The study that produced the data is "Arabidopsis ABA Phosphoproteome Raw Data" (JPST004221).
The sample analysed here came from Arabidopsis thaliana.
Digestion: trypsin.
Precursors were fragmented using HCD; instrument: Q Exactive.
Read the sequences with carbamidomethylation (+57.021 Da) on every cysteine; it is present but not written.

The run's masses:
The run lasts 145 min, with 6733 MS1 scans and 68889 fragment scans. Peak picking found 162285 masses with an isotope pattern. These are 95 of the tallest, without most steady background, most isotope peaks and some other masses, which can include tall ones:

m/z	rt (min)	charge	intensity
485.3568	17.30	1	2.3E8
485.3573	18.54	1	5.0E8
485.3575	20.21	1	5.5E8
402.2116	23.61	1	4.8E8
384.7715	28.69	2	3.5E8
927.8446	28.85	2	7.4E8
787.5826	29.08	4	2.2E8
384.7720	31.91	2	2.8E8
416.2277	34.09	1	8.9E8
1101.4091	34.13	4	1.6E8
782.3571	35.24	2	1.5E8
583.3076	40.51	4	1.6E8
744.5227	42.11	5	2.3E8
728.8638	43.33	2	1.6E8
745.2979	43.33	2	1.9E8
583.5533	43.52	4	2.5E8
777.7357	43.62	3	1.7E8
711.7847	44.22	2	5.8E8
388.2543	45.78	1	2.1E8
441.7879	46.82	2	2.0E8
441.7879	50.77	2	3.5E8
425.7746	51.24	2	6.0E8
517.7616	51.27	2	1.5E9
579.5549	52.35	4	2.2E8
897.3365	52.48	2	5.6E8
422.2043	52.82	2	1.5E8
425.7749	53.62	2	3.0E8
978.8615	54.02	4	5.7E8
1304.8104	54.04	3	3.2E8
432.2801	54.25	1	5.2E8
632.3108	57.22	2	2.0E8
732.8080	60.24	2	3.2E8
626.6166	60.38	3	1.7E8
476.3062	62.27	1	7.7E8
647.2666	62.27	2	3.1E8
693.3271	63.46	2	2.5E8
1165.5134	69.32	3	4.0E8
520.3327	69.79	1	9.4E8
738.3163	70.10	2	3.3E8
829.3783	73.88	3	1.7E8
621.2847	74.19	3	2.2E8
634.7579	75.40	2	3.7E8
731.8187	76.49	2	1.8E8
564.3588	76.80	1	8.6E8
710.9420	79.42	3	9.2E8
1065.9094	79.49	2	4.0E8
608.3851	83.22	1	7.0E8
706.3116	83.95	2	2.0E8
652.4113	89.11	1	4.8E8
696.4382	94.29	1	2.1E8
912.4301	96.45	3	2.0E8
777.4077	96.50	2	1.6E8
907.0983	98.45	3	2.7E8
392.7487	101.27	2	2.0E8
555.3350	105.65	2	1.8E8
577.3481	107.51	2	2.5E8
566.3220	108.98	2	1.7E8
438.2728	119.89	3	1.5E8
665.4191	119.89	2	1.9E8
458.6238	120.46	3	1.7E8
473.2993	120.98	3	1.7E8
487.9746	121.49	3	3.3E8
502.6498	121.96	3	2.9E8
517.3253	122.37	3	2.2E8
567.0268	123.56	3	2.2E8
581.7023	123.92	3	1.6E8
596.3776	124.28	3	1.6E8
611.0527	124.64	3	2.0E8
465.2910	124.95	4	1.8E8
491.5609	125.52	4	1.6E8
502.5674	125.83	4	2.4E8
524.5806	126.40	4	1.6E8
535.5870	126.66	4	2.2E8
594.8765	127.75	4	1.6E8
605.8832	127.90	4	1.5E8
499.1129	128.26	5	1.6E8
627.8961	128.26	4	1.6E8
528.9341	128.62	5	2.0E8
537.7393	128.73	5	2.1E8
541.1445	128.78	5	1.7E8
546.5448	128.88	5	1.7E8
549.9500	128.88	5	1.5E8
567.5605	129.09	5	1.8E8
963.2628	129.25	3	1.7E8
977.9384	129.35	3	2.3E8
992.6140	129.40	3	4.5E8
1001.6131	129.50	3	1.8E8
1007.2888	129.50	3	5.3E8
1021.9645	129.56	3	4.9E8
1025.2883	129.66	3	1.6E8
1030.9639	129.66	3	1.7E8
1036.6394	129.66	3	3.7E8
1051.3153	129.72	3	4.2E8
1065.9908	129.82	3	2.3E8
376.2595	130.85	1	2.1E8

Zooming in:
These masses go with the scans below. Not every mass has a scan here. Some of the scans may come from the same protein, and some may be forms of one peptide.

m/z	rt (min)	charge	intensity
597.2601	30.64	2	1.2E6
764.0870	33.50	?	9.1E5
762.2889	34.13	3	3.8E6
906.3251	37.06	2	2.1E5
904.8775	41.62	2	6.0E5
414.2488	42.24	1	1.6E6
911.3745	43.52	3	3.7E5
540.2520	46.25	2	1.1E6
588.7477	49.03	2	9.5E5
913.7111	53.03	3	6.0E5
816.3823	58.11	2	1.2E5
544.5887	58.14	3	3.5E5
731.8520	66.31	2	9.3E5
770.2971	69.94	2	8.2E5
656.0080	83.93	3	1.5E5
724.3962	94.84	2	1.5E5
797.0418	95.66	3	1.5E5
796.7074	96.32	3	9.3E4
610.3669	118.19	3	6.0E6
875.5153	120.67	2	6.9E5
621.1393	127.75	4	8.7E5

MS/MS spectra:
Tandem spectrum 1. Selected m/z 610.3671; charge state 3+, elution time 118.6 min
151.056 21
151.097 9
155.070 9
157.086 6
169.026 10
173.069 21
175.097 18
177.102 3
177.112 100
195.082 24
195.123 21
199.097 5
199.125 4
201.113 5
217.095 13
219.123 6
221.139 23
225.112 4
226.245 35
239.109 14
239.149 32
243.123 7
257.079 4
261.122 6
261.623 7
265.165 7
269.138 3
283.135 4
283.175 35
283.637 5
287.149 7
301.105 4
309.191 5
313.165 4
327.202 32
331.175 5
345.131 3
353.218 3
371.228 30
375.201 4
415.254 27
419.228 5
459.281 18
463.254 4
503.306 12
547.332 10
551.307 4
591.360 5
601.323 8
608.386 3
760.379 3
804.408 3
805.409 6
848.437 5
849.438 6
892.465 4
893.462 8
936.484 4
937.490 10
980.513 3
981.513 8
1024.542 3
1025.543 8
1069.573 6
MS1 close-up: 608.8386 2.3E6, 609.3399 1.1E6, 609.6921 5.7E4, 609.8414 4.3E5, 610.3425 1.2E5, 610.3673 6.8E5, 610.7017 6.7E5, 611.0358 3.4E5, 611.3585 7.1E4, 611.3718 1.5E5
Proposed peptide: none found

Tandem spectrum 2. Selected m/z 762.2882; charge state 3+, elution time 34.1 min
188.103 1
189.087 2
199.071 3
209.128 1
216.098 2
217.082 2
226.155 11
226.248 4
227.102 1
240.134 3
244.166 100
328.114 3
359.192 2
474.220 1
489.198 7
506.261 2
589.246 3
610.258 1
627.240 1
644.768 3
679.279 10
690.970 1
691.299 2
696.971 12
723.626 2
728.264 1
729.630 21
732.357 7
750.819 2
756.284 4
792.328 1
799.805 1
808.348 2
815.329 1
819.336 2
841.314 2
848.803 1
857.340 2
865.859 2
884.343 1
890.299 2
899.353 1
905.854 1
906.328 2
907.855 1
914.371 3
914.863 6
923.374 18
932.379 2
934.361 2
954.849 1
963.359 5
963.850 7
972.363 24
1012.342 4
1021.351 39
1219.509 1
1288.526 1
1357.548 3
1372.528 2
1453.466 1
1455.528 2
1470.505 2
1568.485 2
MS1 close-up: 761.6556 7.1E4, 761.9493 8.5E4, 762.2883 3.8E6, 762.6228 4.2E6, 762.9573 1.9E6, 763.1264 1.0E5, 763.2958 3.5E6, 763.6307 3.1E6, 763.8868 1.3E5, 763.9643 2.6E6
Proposed peptide: DTEKDTEDRES[Phospho]S[Phospho]PEFDPK, probability 99%
Protein: Protein MICRORCHIDIA 4 (MORC4, F4KAF2)
Identified fragments: 189.087 (a2); 199.071 (b2-H2O); 217.082 (b2); 226.155 (y2-H2O); 227.102 (internal PE); 244.166 (y2); 328.114 (b3-H2O); 359.192 (y3); 474.220 (b4); 489.198 (internal PEFD); 506.261 (y4); 589.246 (b5); 610.258 (b10++); 644.768 (b11-H3PO4++); 728.264 (b12-H3PO4++); 729.630 (precursor-H3PO4+++); 732.357 (y6); 756.284 (precursor-H2O+++); 819.336 (b7); 841.314 (b14-H3PO4++); 848.803 (y13++); 857.340 (y14-H3PO4++); 890.299 (b14++); 899.353 (y7); 906.328 (y14++); 934.361 (b8); 972.363 (b16-H3PO4++); 1012.342 (b16-H2O++); 1021.351 (b16++); 1219.509 (b10); 1288.526 (b11-H3PO4); 1455.528 (b12-H3PO4)

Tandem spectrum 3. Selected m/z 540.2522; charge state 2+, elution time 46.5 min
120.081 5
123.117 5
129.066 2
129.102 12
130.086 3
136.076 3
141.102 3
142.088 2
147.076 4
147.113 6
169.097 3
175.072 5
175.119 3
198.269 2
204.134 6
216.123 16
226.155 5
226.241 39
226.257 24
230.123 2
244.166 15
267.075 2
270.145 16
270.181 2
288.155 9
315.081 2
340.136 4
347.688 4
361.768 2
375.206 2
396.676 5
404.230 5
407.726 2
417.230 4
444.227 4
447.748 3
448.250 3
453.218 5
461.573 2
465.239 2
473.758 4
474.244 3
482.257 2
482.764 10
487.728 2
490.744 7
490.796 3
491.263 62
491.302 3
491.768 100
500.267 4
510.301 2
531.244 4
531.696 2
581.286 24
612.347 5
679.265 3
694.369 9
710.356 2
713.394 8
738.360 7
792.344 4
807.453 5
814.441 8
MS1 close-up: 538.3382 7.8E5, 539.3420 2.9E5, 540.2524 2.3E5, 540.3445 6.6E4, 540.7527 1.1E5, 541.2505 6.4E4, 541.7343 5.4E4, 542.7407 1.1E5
Proposed peptide: SSLLHS[Phospho]MPK, probability 99%
Protein: Serine/threonine-protein kinase SRK2B (SRK2B, Q9C958)
Identified fragments: 129.102 (y1-H2O); 130.086 (y1-NH3); 147.076 (a2); 147.113 (y1); 175.072 (b2); 226.155 (y2-H2O); 244.166 (y2); 270.145 (b3-H2O); 288.155 (b3); 340.136 (y5++); 347.688 (y6-H3PO4++); 375.206 (y3); 396.676 (y6++); 404.230 (y7-H3PO4++); 444.227 (y4-H3PO4); 447.748 (y8-H3PO4++); 453.218 (y7++); 487.728 (y8-H2O++); 491.263 (precursor-H3PO4++); 531.244 (precursor-H2O++); 581.286 (y5-H3PO4); 679.265 (y5); 694.369 (y6-H3PO4); 738.360 (b7-H3PO4); 792.344 (y6); 807.453 (y7-H3PO4)

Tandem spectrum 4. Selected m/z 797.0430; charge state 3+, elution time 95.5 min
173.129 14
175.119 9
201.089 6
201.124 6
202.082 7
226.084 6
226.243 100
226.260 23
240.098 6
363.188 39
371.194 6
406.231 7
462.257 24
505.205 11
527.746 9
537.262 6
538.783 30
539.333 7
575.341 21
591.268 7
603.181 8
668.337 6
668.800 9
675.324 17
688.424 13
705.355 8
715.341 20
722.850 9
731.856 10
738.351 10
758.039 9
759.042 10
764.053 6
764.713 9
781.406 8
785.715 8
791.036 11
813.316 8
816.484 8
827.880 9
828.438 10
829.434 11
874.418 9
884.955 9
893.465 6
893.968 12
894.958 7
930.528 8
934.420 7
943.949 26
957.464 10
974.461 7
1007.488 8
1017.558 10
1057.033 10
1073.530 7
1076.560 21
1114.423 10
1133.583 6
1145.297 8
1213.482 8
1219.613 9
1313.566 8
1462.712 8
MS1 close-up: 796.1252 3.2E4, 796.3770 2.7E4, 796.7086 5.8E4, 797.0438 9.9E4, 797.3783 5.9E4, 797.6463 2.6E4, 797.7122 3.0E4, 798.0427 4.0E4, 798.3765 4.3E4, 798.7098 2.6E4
Proposed peptide: SFSNS[Phospho]PLIENSDSNQIIVSEK with an M+1 precursor, probability 45%; or S[Phospho]FSNSPLIENSDSNQIIVSEK with an M+1 precursor, probability 30%; or SFS[Phospho]NSPLIENSDSNQIIVSEK with an M+1 precursor, probability 20%
Protein: Metal transporter Nramp1 (NRAMP1, Q9SAH8)
Identified fragments (top candidate): 363.188 (y3); 462.257 (y4); 505.205 (b5-H3PO4); 575.341 (y5); 603.181 (b5); 688.424 (y6); 715.341 (b7-H3PO4); 722.850 (y13-H2O++); 731.856 (y13++); 764.053 (precursor-H3PO4+++); 791.036 (precursor-NH3+++); 813.316 (b7); 816.484 (y7); 884.955 (y16-NH3++); 893.465 (y16++); 893.968 (y16++ iso1); 930.528 (y8); 957.464 (b9-H3PO4); 1017.558 (y9); 1219.613 (y11); 1462.712 (y13)

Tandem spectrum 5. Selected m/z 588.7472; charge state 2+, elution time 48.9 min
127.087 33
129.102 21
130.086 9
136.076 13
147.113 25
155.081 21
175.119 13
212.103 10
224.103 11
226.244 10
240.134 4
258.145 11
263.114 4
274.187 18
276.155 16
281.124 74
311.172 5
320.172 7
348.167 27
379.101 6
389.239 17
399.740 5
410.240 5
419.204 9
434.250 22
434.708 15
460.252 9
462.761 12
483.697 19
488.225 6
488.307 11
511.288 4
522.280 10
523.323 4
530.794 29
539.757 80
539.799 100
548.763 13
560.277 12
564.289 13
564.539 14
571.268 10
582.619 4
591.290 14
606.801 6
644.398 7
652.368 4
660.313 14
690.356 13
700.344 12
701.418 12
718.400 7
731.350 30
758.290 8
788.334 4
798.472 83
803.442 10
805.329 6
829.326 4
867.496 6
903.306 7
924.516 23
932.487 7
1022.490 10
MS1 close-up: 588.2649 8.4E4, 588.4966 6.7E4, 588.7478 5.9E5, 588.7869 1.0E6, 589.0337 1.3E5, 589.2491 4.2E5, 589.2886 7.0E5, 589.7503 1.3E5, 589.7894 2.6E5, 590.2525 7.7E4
Proposed peptide: [Gln->pyro-Glu]-QVHAS[Phospho]MGEVR, probability 99%
Protein: Serine/threonine-protein kinase SRK2B (SRK2B, Q9C958)
Identified fragments: 175.119 (y1); 274.187 (y2); 320.172 (a3); 348.167 (b3); 419.204 (b4); 434.708 (y8-H3PO4++); 460.252 (y4); 483.697 (y8++); 488.225 (b5-H3PO4); 539.757 (precursor-H3PO4++); 591.290 (y5); 660.313 (y6-H3PO4); 731.350 (y7-H3PO4); 758.290 (y6); 805.329 (b8-H3PO4); 829.326 (y7); 903.306 (b8)

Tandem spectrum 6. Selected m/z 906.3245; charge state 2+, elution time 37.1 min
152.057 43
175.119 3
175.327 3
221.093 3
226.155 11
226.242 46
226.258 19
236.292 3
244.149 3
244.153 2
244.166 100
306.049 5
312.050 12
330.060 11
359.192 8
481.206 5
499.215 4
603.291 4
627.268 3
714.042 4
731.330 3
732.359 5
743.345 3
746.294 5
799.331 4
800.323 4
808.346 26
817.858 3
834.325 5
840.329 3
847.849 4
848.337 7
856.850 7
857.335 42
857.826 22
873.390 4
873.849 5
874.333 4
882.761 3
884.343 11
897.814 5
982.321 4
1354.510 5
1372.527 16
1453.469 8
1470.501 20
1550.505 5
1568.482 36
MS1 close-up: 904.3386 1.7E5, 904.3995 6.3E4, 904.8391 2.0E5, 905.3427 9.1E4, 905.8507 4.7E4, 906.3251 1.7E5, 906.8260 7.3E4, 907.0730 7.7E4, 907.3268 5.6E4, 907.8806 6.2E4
Compared with scan 2, the neutral mass is about 473.21 Da lighter. Shared peaks include scan 2's y2, y3 and y6. Moved by the same mass: that scan's b10 to 746.294 (b6 here).
Proposed peptide: DTEDRES[Phospho]S[Phospho]PEFDPK, probability 90%
Protein: Protein MICRORCHIDIA 4 (MORC4, F4KAF2)
Identified fragments: 226.155 (y2-H2O); 244.166 (y2); 359.192 (y3); 627.268 (y10-H3PO4++); 732.359 (y6); 746.294 (b6); 857.335 (precursor-H3PO4++); 897.814 (precursor-NH3++); 982.321 (b8-H3PO4); 1470.501 (b12-H3PO4); 1568.482 (b12)

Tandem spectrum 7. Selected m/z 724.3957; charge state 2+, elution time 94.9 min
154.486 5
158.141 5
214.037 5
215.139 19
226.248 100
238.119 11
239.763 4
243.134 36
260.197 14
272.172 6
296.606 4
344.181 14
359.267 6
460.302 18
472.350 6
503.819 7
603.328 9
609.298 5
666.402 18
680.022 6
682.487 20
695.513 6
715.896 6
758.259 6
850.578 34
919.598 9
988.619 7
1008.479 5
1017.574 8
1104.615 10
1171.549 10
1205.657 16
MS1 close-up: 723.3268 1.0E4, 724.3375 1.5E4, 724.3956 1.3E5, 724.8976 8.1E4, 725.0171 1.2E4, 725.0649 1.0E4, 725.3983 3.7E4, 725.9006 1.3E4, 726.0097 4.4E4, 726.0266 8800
Proposed peptide: IETSS[Phospho]PAPILVLK, probability 99%
Protein: F7O18.3 protein (At3g04560, Q9SR18)
Identified fragments: 215.139 (a2); 243.134 (b2); 260.197 (y2); 344.181 (b3); 359.267 (y3); 460.302 (y9-H3PO4++); 472.350 (y4); 503.819 (y10-H3PO4++); 603.328 (y11++); 682.487 (y6); 850.578 (y8); 919.598 (y9-H3PO4); 1017.574 (y9); 1104.615 (y10); 1205.657 (y11)

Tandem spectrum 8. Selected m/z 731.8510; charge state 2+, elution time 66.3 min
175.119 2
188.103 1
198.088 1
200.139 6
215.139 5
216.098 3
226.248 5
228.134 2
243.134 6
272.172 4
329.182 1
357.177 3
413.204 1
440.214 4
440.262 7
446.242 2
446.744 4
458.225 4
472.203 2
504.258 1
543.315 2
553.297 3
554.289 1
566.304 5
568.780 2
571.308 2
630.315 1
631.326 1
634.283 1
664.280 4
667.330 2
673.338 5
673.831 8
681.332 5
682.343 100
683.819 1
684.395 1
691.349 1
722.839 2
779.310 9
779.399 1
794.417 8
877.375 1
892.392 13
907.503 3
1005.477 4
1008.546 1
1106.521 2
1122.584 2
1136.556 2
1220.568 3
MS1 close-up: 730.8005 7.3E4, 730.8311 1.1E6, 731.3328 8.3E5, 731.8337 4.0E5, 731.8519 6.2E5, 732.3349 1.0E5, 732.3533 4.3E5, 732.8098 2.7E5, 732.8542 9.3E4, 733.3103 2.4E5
Proposed peptide: LENTLLDGS[Phospho]PAPR, probability 99%
Protein: Serine/threonine-protein kinase SRK2B (SRK2B, Q9C958) (or a close relative)
Identified fragments: 175.119 (y1); 215.139 (a2); 243.134 (b2); 272.172 (y2); 329.182 (a3); 357.177 (b3); 440.214 (b4-H2O); 440.262 (y4); 458.225 (b4); 543.315 (a5); 553.297 (b5-H2O); 566.304 (y6-H3PO4); 571.308 (b5); 664.280 (y6); 681.332 (y7-H3PO4); 684.395 (b6); 722.839 (precursor-H2O++); 779.310 (y7); 794.417 (y8-H3PO4); 892.392 (y8); 907.503 (y9-H3PO4); 1005.477 (y9); 1008.546 (y10-H3PO4); 1106.521 (y10); 1122.584 (y11-H3PO4); 1220.568 (y11)

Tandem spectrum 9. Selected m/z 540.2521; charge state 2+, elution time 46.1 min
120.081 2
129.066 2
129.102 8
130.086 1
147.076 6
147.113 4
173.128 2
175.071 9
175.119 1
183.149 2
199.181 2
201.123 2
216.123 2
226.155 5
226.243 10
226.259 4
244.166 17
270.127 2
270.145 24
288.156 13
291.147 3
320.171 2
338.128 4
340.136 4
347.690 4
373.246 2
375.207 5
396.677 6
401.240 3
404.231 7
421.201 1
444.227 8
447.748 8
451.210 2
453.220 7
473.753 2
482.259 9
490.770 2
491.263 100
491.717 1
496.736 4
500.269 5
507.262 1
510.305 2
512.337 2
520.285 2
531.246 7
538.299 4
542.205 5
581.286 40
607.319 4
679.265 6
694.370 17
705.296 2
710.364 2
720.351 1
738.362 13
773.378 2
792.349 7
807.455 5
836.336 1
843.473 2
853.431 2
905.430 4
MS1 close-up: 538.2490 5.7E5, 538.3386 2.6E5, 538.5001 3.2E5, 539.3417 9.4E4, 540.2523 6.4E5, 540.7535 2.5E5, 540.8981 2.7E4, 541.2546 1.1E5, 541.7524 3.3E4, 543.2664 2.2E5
The same precursor as scan 3 and at about the same time. Recurring here: that scan's y1, y2, y3, y5, y5++, y6, y6++ and y7++.
Proposed peptide: SSLLHS[Phospho]MPK, probability 99%
Protein: Serine/threonine-protein kinase SRK2B (SRK2B, Q9C958)
Identified fragments: 129.102 (y1-H2O); 130.086 (y1-NH3); 147.076 (a2); 147.113 (y1); 173.128 (internal SL-CO); 175.071 (b2); 201.123 (internal SL); 226.155 (y2-H2O); 244.166 (y2); 270.145 (b3-H2O); 288.156 (b3); 291.147 (y5-H3PO4++); 340.136 (y5++); 347.690 (y6-H3PO4++); 373.246 (a4); 375.207 (y3); 396.677 (y6++); 401.240 (b4); 404.231 (y7-H3PO4++); 444.227 (y4-H3PO4); 447.748 (y8-H3PO4++); 453.220 (y7++); 491.263 (precursor-H3PO4++); 496.736 (y8++); 510.305 (a5); 520.285 (b5-H2O); 531.246 (precursor-H2O++); 538.299 (b5); 542.205 (y4); 581.286 (y5-H3PO4); 607.319 (b6-H3PO4); 679.265 (y5); 694.370 (y6-H3PO4); 705.296 (b6); 738.362 (b7-H3PO4); 792.349 (y6); 807.455 (y7-H3PO4); 836.336 (b7); 905.430 (y7)

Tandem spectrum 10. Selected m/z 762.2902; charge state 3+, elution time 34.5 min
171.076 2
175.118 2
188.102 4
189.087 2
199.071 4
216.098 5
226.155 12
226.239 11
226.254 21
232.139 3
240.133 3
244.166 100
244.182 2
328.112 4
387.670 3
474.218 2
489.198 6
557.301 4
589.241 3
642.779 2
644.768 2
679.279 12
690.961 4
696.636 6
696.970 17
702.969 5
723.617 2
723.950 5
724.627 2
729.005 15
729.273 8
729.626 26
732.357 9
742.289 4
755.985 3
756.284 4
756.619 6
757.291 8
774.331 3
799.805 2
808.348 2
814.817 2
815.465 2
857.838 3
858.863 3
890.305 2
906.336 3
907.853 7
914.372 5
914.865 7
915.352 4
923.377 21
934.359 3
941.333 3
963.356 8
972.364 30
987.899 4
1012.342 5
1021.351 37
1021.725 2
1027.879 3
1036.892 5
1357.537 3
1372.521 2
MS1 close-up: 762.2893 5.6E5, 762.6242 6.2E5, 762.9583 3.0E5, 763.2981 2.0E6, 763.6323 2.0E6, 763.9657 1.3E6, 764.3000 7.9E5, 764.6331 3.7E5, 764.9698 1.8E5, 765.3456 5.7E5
Same precursor as scan 2 and at about the same time. Recurring here: that scan's b4, b5, b8, b14++, b16++, y2, y6 and y14++.
Proposed peptide: DTEKDTEDRES[Phospho]S[Phospho]PEFDPK, probability 85%; or DTEKDT[Phospho]EDRESS[Phospho]PEFDPK, probability 5%
Protein: Protein MICRORCHIDIA 4 (MORC4, F4KAF2)
Identified fragments (top candidate): 189.087 (a2); 199.071 (b2-H2O); 226.155 (y2-H2O); 244.166 (y2); 328.112 (b3-H2O); 474.218 (b4); 489.198 (internal PEFD); 589.241 (b5); 644.768 (b11-H3PO4++); 723.950 (y17+++); 729.626 (precursor-H3PO4+++); 732.357 (y6); 756.284 (precursor-H2O+++); 756.619 (precursor-NH3+++); 890.305 (b14++); 906.336 (y14++); 934.359 (b8); 972.364 (b16-H3PO4++); 1012.342 (b16-H2O++); 1021.351 (b16++)

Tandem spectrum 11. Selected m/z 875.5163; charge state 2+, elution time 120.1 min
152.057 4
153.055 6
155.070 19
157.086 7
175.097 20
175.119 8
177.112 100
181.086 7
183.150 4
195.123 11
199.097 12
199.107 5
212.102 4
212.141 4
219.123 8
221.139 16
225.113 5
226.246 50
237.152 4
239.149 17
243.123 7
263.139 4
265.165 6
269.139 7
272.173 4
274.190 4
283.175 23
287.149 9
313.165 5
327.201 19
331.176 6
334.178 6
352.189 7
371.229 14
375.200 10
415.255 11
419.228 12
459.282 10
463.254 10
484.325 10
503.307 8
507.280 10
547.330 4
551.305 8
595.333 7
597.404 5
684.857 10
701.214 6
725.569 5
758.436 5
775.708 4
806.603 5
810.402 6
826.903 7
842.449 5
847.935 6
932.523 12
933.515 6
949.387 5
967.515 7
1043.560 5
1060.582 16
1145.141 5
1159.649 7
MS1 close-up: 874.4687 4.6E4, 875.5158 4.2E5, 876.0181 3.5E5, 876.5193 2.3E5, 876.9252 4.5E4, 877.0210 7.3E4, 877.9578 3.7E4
Proposed peptide: no peptide assigned

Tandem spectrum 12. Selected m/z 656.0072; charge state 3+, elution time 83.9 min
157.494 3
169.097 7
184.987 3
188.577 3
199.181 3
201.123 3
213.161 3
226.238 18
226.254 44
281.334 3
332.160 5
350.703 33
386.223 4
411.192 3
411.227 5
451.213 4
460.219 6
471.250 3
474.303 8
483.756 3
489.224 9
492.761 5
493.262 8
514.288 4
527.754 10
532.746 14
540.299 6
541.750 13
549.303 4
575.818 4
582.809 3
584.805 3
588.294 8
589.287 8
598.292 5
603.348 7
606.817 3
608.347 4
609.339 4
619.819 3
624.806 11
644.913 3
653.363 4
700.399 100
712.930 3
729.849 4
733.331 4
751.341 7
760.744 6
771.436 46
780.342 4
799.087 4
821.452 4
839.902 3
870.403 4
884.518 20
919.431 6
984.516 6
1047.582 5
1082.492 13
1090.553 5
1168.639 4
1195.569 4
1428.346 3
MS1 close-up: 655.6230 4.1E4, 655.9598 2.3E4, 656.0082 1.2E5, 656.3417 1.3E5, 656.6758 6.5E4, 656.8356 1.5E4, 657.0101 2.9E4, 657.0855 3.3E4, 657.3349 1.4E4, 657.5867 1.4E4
Proposed peptide: PKS[Phospho]TVGTPAYIAPEVLSR, probability 45%; or PKST[Phospho]VGTPAYIAPEVLSR, probability 25%; or PKSTVGT[Phospho]PAYIAPEVLSR, probability 20%
Protein: Serine/threonine-protein kinase SRK2B (SRK2B, Q9C958) (or a close relative)
Identified fragments (top candidate): 169.097 (internal PA); 201.123 (internal TV); 213.161 (internal VL); 332.160 (internal PAY); 350.703 (y6++); 386.223 (y7++); 411.227 (b9-H3PO4++); 451.213 (b9-H2O++); 460.219 (b9++); 474.303 (y4); 492.761 (b10-H3PO4++); 532.746 (b10-H2O++); 541.750 (b10++); 549.303 (b11-H3PO4++); 589.287 (b11-H2O++); 598.292 (b11++); 603.348 (y5); 608.347 (y11++); 624.806 (b12-H2O++); 653.363 (b7-H3PO4); 700.399 (y6); 733.331 (b7-H2O); 751.341 (b7); 771.436 (y7); 821.452 (b9-H3PO4); 884.518 (y8); 919.431 (b9); 984.516 (b10-H3PO4); 1047.582 (y9); 1082.492 (b10); 1168.639 (b12-H3PO4); 1195.569 (b11)

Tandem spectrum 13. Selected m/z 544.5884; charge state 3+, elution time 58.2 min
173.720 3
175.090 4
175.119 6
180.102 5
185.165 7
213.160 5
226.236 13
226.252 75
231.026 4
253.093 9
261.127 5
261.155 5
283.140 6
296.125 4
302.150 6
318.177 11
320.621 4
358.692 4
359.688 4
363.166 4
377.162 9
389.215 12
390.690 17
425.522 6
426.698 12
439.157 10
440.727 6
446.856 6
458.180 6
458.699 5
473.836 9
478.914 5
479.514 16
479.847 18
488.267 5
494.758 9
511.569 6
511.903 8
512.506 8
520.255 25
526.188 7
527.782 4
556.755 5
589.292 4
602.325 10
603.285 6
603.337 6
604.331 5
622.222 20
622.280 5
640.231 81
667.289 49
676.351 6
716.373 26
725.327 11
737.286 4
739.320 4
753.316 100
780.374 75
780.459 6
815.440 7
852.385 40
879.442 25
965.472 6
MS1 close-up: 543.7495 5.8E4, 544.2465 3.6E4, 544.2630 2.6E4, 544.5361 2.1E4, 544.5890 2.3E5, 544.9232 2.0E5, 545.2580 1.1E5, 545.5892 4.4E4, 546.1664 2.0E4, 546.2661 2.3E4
Proposed peptide: DHADSNIVIM[Oxidation]MAGNK, probability 99%
Protein: Ras-related protein RABA2b (RABA2B, Q9LNW1) (or a close relative)
Identified fragments: 185.165 (internal IV-CO); 213.160 (internal IV); 253.093 (b2); 261.127 (internal IM[Oxidation]); 261.155 (y2); 318.177 (y3); 320.621 (b6++); 358.692 (y7-CH4SO++); 377.162 (b7++); 389.215 (y4); 390.690 (y7++); 426.698 (b8++); 439.157 (b4); 520.255 (y5); 526.188 (b5); 556.755 (b10++); 622.222 (b6-H2O); 622.280 (b11++); 640.231 (b6); 667.289 (y6); 716.373 (y7-CH4SO); 753.316 (b7); 780.374 (y7); 815.440 (y8-CH4SO); 852.385 (b8); 879.442 (y8); 965.472 (b9)

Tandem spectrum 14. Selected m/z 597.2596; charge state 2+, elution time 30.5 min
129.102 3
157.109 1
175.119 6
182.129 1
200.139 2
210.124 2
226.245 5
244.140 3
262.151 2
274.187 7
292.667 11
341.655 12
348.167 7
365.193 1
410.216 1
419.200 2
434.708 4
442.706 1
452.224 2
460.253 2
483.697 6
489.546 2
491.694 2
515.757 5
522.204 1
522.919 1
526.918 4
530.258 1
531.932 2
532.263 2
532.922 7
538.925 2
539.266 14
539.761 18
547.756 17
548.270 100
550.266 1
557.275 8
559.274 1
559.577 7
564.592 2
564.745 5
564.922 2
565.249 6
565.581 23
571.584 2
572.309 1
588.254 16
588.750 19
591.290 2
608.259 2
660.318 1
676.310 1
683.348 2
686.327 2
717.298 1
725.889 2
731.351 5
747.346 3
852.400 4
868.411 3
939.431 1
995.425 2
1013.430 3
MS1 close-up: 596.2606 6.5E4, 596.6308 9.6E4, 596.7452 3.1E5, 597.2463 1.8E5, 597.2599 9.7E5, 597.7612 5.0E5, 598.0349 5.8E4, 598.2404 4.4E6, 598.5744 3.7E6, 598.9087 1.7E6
Compared with scan 5, the neutral mass is about 17.02 Da heavier. Recurring here: that scan's y1, y2, y4, y5 and y8++. Moved by the same mass: scan 5's b3 to 365.193.
Proposed peptide: QVHAS[Phospho]MGEVR, probability 99%
Protein: Serine/threonine-protein kinase SRK2B (SRK2B, Q9C958)
Identified fragments: 157.109 (y1-H2O); 175.119 (y1); 200.139 (a2); 210.124 (b2-H2O); 274.187 (y2); 348.167 (b3-NH3); 365.193 (b3); 419.200 (b4-NH3); 434.708 (y8-H3PO4++); 460.253 (y4); 483.697 (y8++); 548.270 (precursor-H3PO4++); 588.254 (precursor-H2O++); 588.750 (precursor-NH3++); 591.290 (y5); 660.318 (y6-H3PO4); 731.351 (y7-H3PO4); 868.411 (y8-H3PO4)

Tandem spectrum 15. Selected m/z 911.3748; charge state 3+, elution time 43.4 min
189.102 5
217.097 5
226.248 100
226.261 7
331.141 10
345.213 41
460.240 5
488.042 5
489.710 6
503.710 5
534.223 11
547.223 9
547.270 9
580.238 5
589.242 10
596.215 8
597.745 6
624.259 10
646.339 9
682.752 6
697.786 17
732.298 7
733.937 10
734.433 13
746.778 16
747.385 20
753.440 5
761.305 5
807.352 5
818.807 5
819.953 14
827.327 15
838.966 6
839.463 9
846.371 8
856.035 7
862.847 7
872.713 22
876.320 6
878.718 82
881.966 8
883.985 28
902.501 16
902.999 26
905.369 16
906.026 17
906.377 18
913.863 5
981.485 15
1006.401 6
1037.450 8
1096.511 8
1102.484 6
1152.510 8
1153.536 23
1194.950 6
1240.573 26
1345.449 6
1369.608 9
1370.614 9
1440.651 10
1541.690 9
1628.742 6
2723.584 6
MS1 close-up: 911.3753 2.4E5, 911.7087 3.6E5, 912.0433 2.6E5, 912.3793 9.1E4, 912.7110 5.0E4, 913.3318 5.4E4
Proposed peptide: S[Phospho]FNTEGHNHSTAESGDAYTVSDPTK, probability 98%
Protein: Amino acid permease 1 (AAP1, Q42400)
Identified fragments: 217.097 (b2-H3PO4); 331.141 (b3-H3PO4); 345.213 (y3); 460.240 (y4); 503.710 (b9-H3PO4++); 547.223 (b10-H3PO4++); 547.270 (y5); 596.215 (b10++); 597.745 (b11-H3PO4++); 646.339 (y6); 697.786 (b13-H3PO4++); 746.778 (b13++); 747.385 (y7); 818.807 (b15++); 827.327 (b16-H3PO4++); 862.847 (b17-H3PO4++); 876.320 (b16++); 878.718 (precursor-H3PO4+++); 905.369 (precursor-H2O+++); 981.485 (y9); 1006.401 (b9-H3PO4); 1037.450 (y20++); 1096.511 (y10); 1152.510 (y22++); 1153.536 (y11); 1240.573 (y12); 1369.608 (y13); 1370.614 (y13 iso1); 1440.651 (y14); 1541.690 (y15); 1628.742 (y16)

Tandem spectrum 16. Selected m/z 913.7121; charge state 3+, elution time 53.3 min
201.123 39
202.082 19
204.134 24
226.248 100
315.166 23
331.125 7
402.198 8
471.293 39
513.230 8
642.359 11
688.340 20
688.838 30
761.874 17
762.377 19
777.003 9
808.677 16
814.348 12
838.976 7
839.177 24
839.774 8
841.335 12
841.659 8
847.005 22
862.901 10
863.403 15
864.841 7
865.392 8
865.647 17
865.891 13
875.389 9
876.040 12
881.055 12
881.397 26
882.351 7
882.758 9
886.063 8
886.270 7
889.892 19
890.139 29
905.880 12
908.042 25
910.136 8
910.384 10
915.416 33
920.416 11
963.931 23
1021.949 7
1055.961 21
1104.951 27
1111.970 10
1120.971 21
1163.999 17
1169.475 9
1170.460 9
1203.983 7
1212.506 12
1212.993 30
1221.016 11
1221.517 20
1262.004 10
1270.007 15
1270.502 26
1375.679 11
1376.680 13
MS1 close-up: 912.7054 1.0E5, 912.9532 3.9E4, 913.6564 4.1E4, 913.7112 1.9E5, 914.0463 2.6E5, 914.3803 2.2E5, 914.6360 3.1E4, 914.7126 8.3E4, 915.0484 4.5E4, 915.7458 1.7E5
Proposed peptide: SINSES[Phospho]DSDSDFPHENQQGNPGLGK, probability 85%; or SINSESDS[Phospho]DSDFPHENQQGNPGLGK, probability 10%
Protein: Maltose excess protein 1, chloroplastic (MEX1, Q9LF50)
Identified fragments (top candidate): 201.123 (b2); 204.134 (y2); 315.166 (b3); 331.125 (internal NSE); 402.198 (b4); 471.293 (y5); 513.230 (b5-H2O); 642.359 (y7); 688.340 (y13++); 688.838 (y13++ iso1); 761.874 (y14++); 762.377 (y14++ iso1); 847.005 (y23+++); 862.901 (y16++); 863.403 (y16++ iso1); 881.055 (precursor-H3PO4+++); 881.397 (precursor-H3PO4+++ iso1); 908.042 (precursor-NH3+++); 920.416 (y17++); 963.931 (y18++); 1055.961 (y20-H3PO4++); 1104.951 (y20++); 1163.999 (y22-H3PO4++); 1169.475 (y21++); 1203.983 (y22-H2O++); 1212.993 (y22++); 1221.016 (y23-H3PO4++); 1221.517 (y23-H3PO4++ iso1); 1270.007 (y23++); 1270.502 (y23++ iso1); 1375.679 (y13); 1376.680 (y13 iso1)

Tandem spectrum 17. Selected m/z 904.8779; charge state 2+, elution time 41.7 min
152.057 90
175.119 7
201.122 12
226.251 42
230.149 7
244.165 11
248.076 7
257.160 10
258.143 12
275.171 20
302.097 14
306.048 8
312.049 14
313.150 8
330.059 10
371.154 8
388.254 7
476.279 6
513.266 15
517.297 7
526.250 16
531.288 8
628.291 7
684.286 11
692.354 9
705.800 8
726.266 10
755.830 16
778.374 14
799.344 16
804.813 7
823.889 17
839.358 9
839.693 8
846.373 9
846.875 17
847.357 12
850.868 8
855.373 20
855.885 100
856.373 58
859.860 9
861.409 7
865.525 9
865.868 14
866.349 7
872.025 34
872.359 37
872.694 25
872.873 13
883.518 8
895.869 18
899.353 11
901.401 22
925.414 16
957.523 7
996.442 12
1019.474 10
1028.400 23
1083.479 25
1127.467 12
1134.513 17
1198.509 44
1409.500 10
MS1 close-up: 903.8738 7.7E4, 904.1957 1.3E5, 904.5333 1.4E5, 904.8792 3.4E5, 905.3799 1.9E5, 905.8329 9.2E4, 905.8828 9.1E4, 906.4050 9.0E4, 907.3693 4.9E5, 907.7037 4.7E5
Proposed peptide: LSSGS[Phospho]VDSAM[Oxidation]NM[Oxidation]EIQK, probability 55%; or LSS[Phospho]GSVDSAM[Oxidation]NM[Oxidation]EIQK, probability 40%
Protein: Dual specificity protein phosphatase PHS1 (PHS1, Q75QN6)
Identified fragments (top candidate): 201.122 (b2); 257.160 (y2-H2O); 258.143 (y2-NH3); 275.171 (y2); 388.254 (y3); 513.266 (b6-H3PO4); 517.297 (y4); 628.291 (b7-H3PO4); 726.266 (b7); 755.830 (y14-H3PO4++); 778.374 (y6); 799.344 (y15-H3PO4++); 804.813 (y14++); 855.885 (precursor-H3PO4++); 861.409 (y7-CH4SO); 872.873 (precursor-CH4SO++); 895.869 (precursor-H2O++); 925.414 (y7); 996.442 (y8); 1019.474 (y9-CH4SO); 1083.479 (y9); 1134.513 (y10-CH4SO); 1198.509 (y10)

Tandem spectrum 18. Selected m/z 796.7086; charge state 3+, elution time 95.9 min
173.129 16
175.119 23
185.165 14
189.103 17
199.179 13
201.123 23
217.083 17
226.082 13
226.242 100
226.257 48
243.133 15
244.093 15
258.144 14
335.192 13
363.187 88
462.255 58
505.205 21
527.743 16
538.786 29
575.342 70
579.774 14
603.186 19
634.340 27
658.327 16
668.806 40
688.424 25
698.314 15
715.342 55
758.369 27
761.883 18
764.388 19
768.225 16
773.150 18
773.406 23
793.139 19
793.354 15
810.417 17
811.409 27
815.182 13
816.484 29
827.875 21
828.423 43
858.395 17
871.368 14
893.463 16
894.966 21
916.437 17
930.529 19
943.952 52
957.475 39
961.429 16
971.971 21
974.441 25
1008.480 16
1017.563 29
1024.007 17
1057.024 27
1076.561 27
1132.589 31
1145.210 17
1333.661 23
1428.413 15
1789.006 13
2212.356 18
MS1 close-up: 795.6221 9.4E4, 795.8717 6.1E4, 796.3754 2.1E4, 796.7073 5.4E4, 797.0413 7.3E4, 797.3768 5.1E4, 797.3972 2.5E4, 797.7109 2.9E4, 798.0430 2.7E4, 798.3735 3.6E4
Proposed peptide: S[Phospho]FSNSPLIENSDSNQIIVSEK, probability 55%; or SFSNS[Phospho]PLIENSDSNQIIVSEK, probability 30%; or SFS[Phospho]NSPLIENSDSNQIIVSEK, probability 10%
Protein: Metal transporter Nramp1 (NRAMP1, Q9SAH8)
Identified fragments (top candidate): 258.144 (y2-H2O); 363.187 (y3); 462.255 (y4); 505.205 (b5-H3PO4); 575.342 (y5); 603.186 (b5); 658.327 (y12-H2O++); 688.424 (y6); 715.342 (b7-H3PO4); 816.484 (y7); 828.423 (b8-H3PO4); 893.463 (y16++); 930.529 (y8); 957.475 (b9-H3PO4); 1017.563 (y9); 1132.589 (y10); 1333.661 (y12)

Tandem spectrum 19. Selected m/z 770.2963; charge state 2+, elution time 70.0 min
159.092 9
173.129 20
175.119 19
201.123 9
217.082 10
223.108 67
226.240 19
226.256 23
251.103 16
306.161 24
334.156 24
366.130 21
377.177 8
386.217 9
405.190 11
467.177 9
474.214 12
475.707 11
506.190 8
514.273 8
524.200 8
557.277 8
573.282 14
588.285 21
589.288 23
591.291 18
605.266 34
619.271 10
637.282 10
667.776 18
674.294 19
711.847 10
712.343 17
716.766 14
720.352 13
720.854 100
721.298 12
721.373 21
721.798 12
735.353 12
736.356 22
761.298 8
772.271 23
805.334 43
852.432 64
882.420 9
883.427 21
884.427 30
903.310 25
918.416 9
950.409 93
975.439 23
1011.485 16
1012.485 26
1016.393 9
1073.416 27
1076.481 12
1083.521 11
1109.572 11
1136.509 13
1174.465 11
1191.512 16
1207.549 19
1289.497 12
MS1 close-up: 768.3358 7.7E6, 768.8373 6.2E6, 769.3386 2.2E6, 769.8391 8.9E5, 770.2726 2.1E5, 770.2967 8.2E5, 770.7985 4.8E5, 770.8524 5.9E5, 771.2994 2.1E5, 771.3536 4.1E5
Proposed peptide: SYDTGLMS[Phospho]PMSDR, probability 99%
Protein: Dual specificity protein phosphatase PHS1 (PHS1, Q75QN6)
Identified fragments: 175.119 (y1); 223.108 (a2); 251.103 (b2); 366.130 (b3); 377.177 (y3); 467.177 (b4); 506.190 (b5-H2O); 524.200 (b5); 605.266 (y5); 619.271 (b6-H2O); 637.282 (b6); 674.294 (y6-H3PO4); 761.298 (precursor-H2O++); 772.271 (y6); 805.334 (y7-H3PO4); 903.310 (y7); 918.416 (y8-H3PO4); 975.439 (y9-H3PO4); 1016.393 (y8); 1073.416 (y9); 1076.481 (y10-H3PO4); 1174.465 (y10); 1191.512 (y11-H3PO4); 1289.497 (y11)

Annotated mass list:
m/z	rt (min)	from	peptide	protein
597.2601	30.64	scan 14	QVHAS[Phospho]MGEVR	SRK2B
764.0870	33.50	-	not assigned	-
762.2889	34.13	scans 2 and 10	DTEKDTEDRES[Phospho]S[Phospho]PEFDPK	MORC4
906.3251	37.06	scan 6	DTEDRES[Phospho]S[Phospho]PEFDPK	MORC4
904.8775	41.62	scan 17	LSSGS[Phospho]VDSAM[Oxidation]NM[Oxidation]EIQK (site uncertain)	PHS1
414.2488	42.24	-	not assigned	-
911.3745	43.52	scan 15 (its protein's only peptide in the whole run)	S[Phospho]FNTEGHNHSTAESGDAYTVSDPTK	AAP1 (rests on one peptide)
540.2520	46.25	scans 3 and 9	SSLLHS[Phospho]MPK	SRK2B
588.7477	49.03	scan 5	[Gln->pyro-Glu]-QVHAS[Phospho]MGEVR	SRK2B
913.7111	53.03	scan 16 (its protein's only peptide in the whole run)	SINSES[Phospho]DSDSDFPHENQQGNPGLGK (site uncertain)	MEX1 (rests on one peptide)
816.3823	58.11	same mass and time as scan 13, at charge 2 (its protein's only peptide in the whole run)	DHADSNIVIM[Oxidation]MAGNK	RABA2B (or a close relative) (rests on one peptide)
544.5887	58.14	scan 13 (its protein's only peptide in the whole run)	DHADSNIVIM[Oxidation]MAGNK	RABA2B (or a close relative) (rests on one peptide)
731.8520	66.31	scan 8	LENTLLDGS[Phospho]PAPR	SRK2B (or a close relative)
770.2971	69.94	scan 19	SYDTGLMS[Phospho]PMSDR	PHS1
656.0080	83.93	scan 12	PKS[Phospho]TVGTPAYIAPEVLSR (site uncertain)	SRK2B (or a close relative)
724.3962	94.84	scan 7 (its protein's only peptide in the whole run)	IETSS[Phospho]PAPILVLK	F7O18.3 protein (Q9SR18) (rests on one peptide)
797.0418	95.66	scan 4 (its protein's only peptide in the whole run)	SFSNS[Phospho]PLIENSDSNQIIVSEK with an M+1 precursor (site uncertain)	NRAMP1 (rests on one peptide)
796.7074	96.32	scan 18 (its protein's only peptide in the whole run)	S[Phospho]FSNSPLIENSDSNQIIVSEK (site uncertain)	NRAMP1 (rests on one peptide)
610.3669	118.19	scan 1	not assigned	-
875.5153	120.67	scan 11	not assigned	-
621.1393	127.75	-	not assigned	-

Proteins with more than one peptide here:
- Scans 2, 6 and 10: 2 peptides of Protein MICRORCHIDIA 4 (MORC4, F4KAF2). These scans cover residues 562-579 of its 800 residues.
- Scans 3, 5, 8, 9, 12 and 14: 4 peptides of Serine/threonine-protein kinase SRK2B (SRK2B, Q9C958). These scans cover residues 126-138, 149-173 and 350-359 of its 361 residues. 2 of the peptides could also come from a close relative.
- Scans 17 and 19: 2 peptides of Dual specificity protein phosphatase PHS1 (PHS1, Q75QN6). These scans cover residues 399-411 and 889-904 of its 929 residues.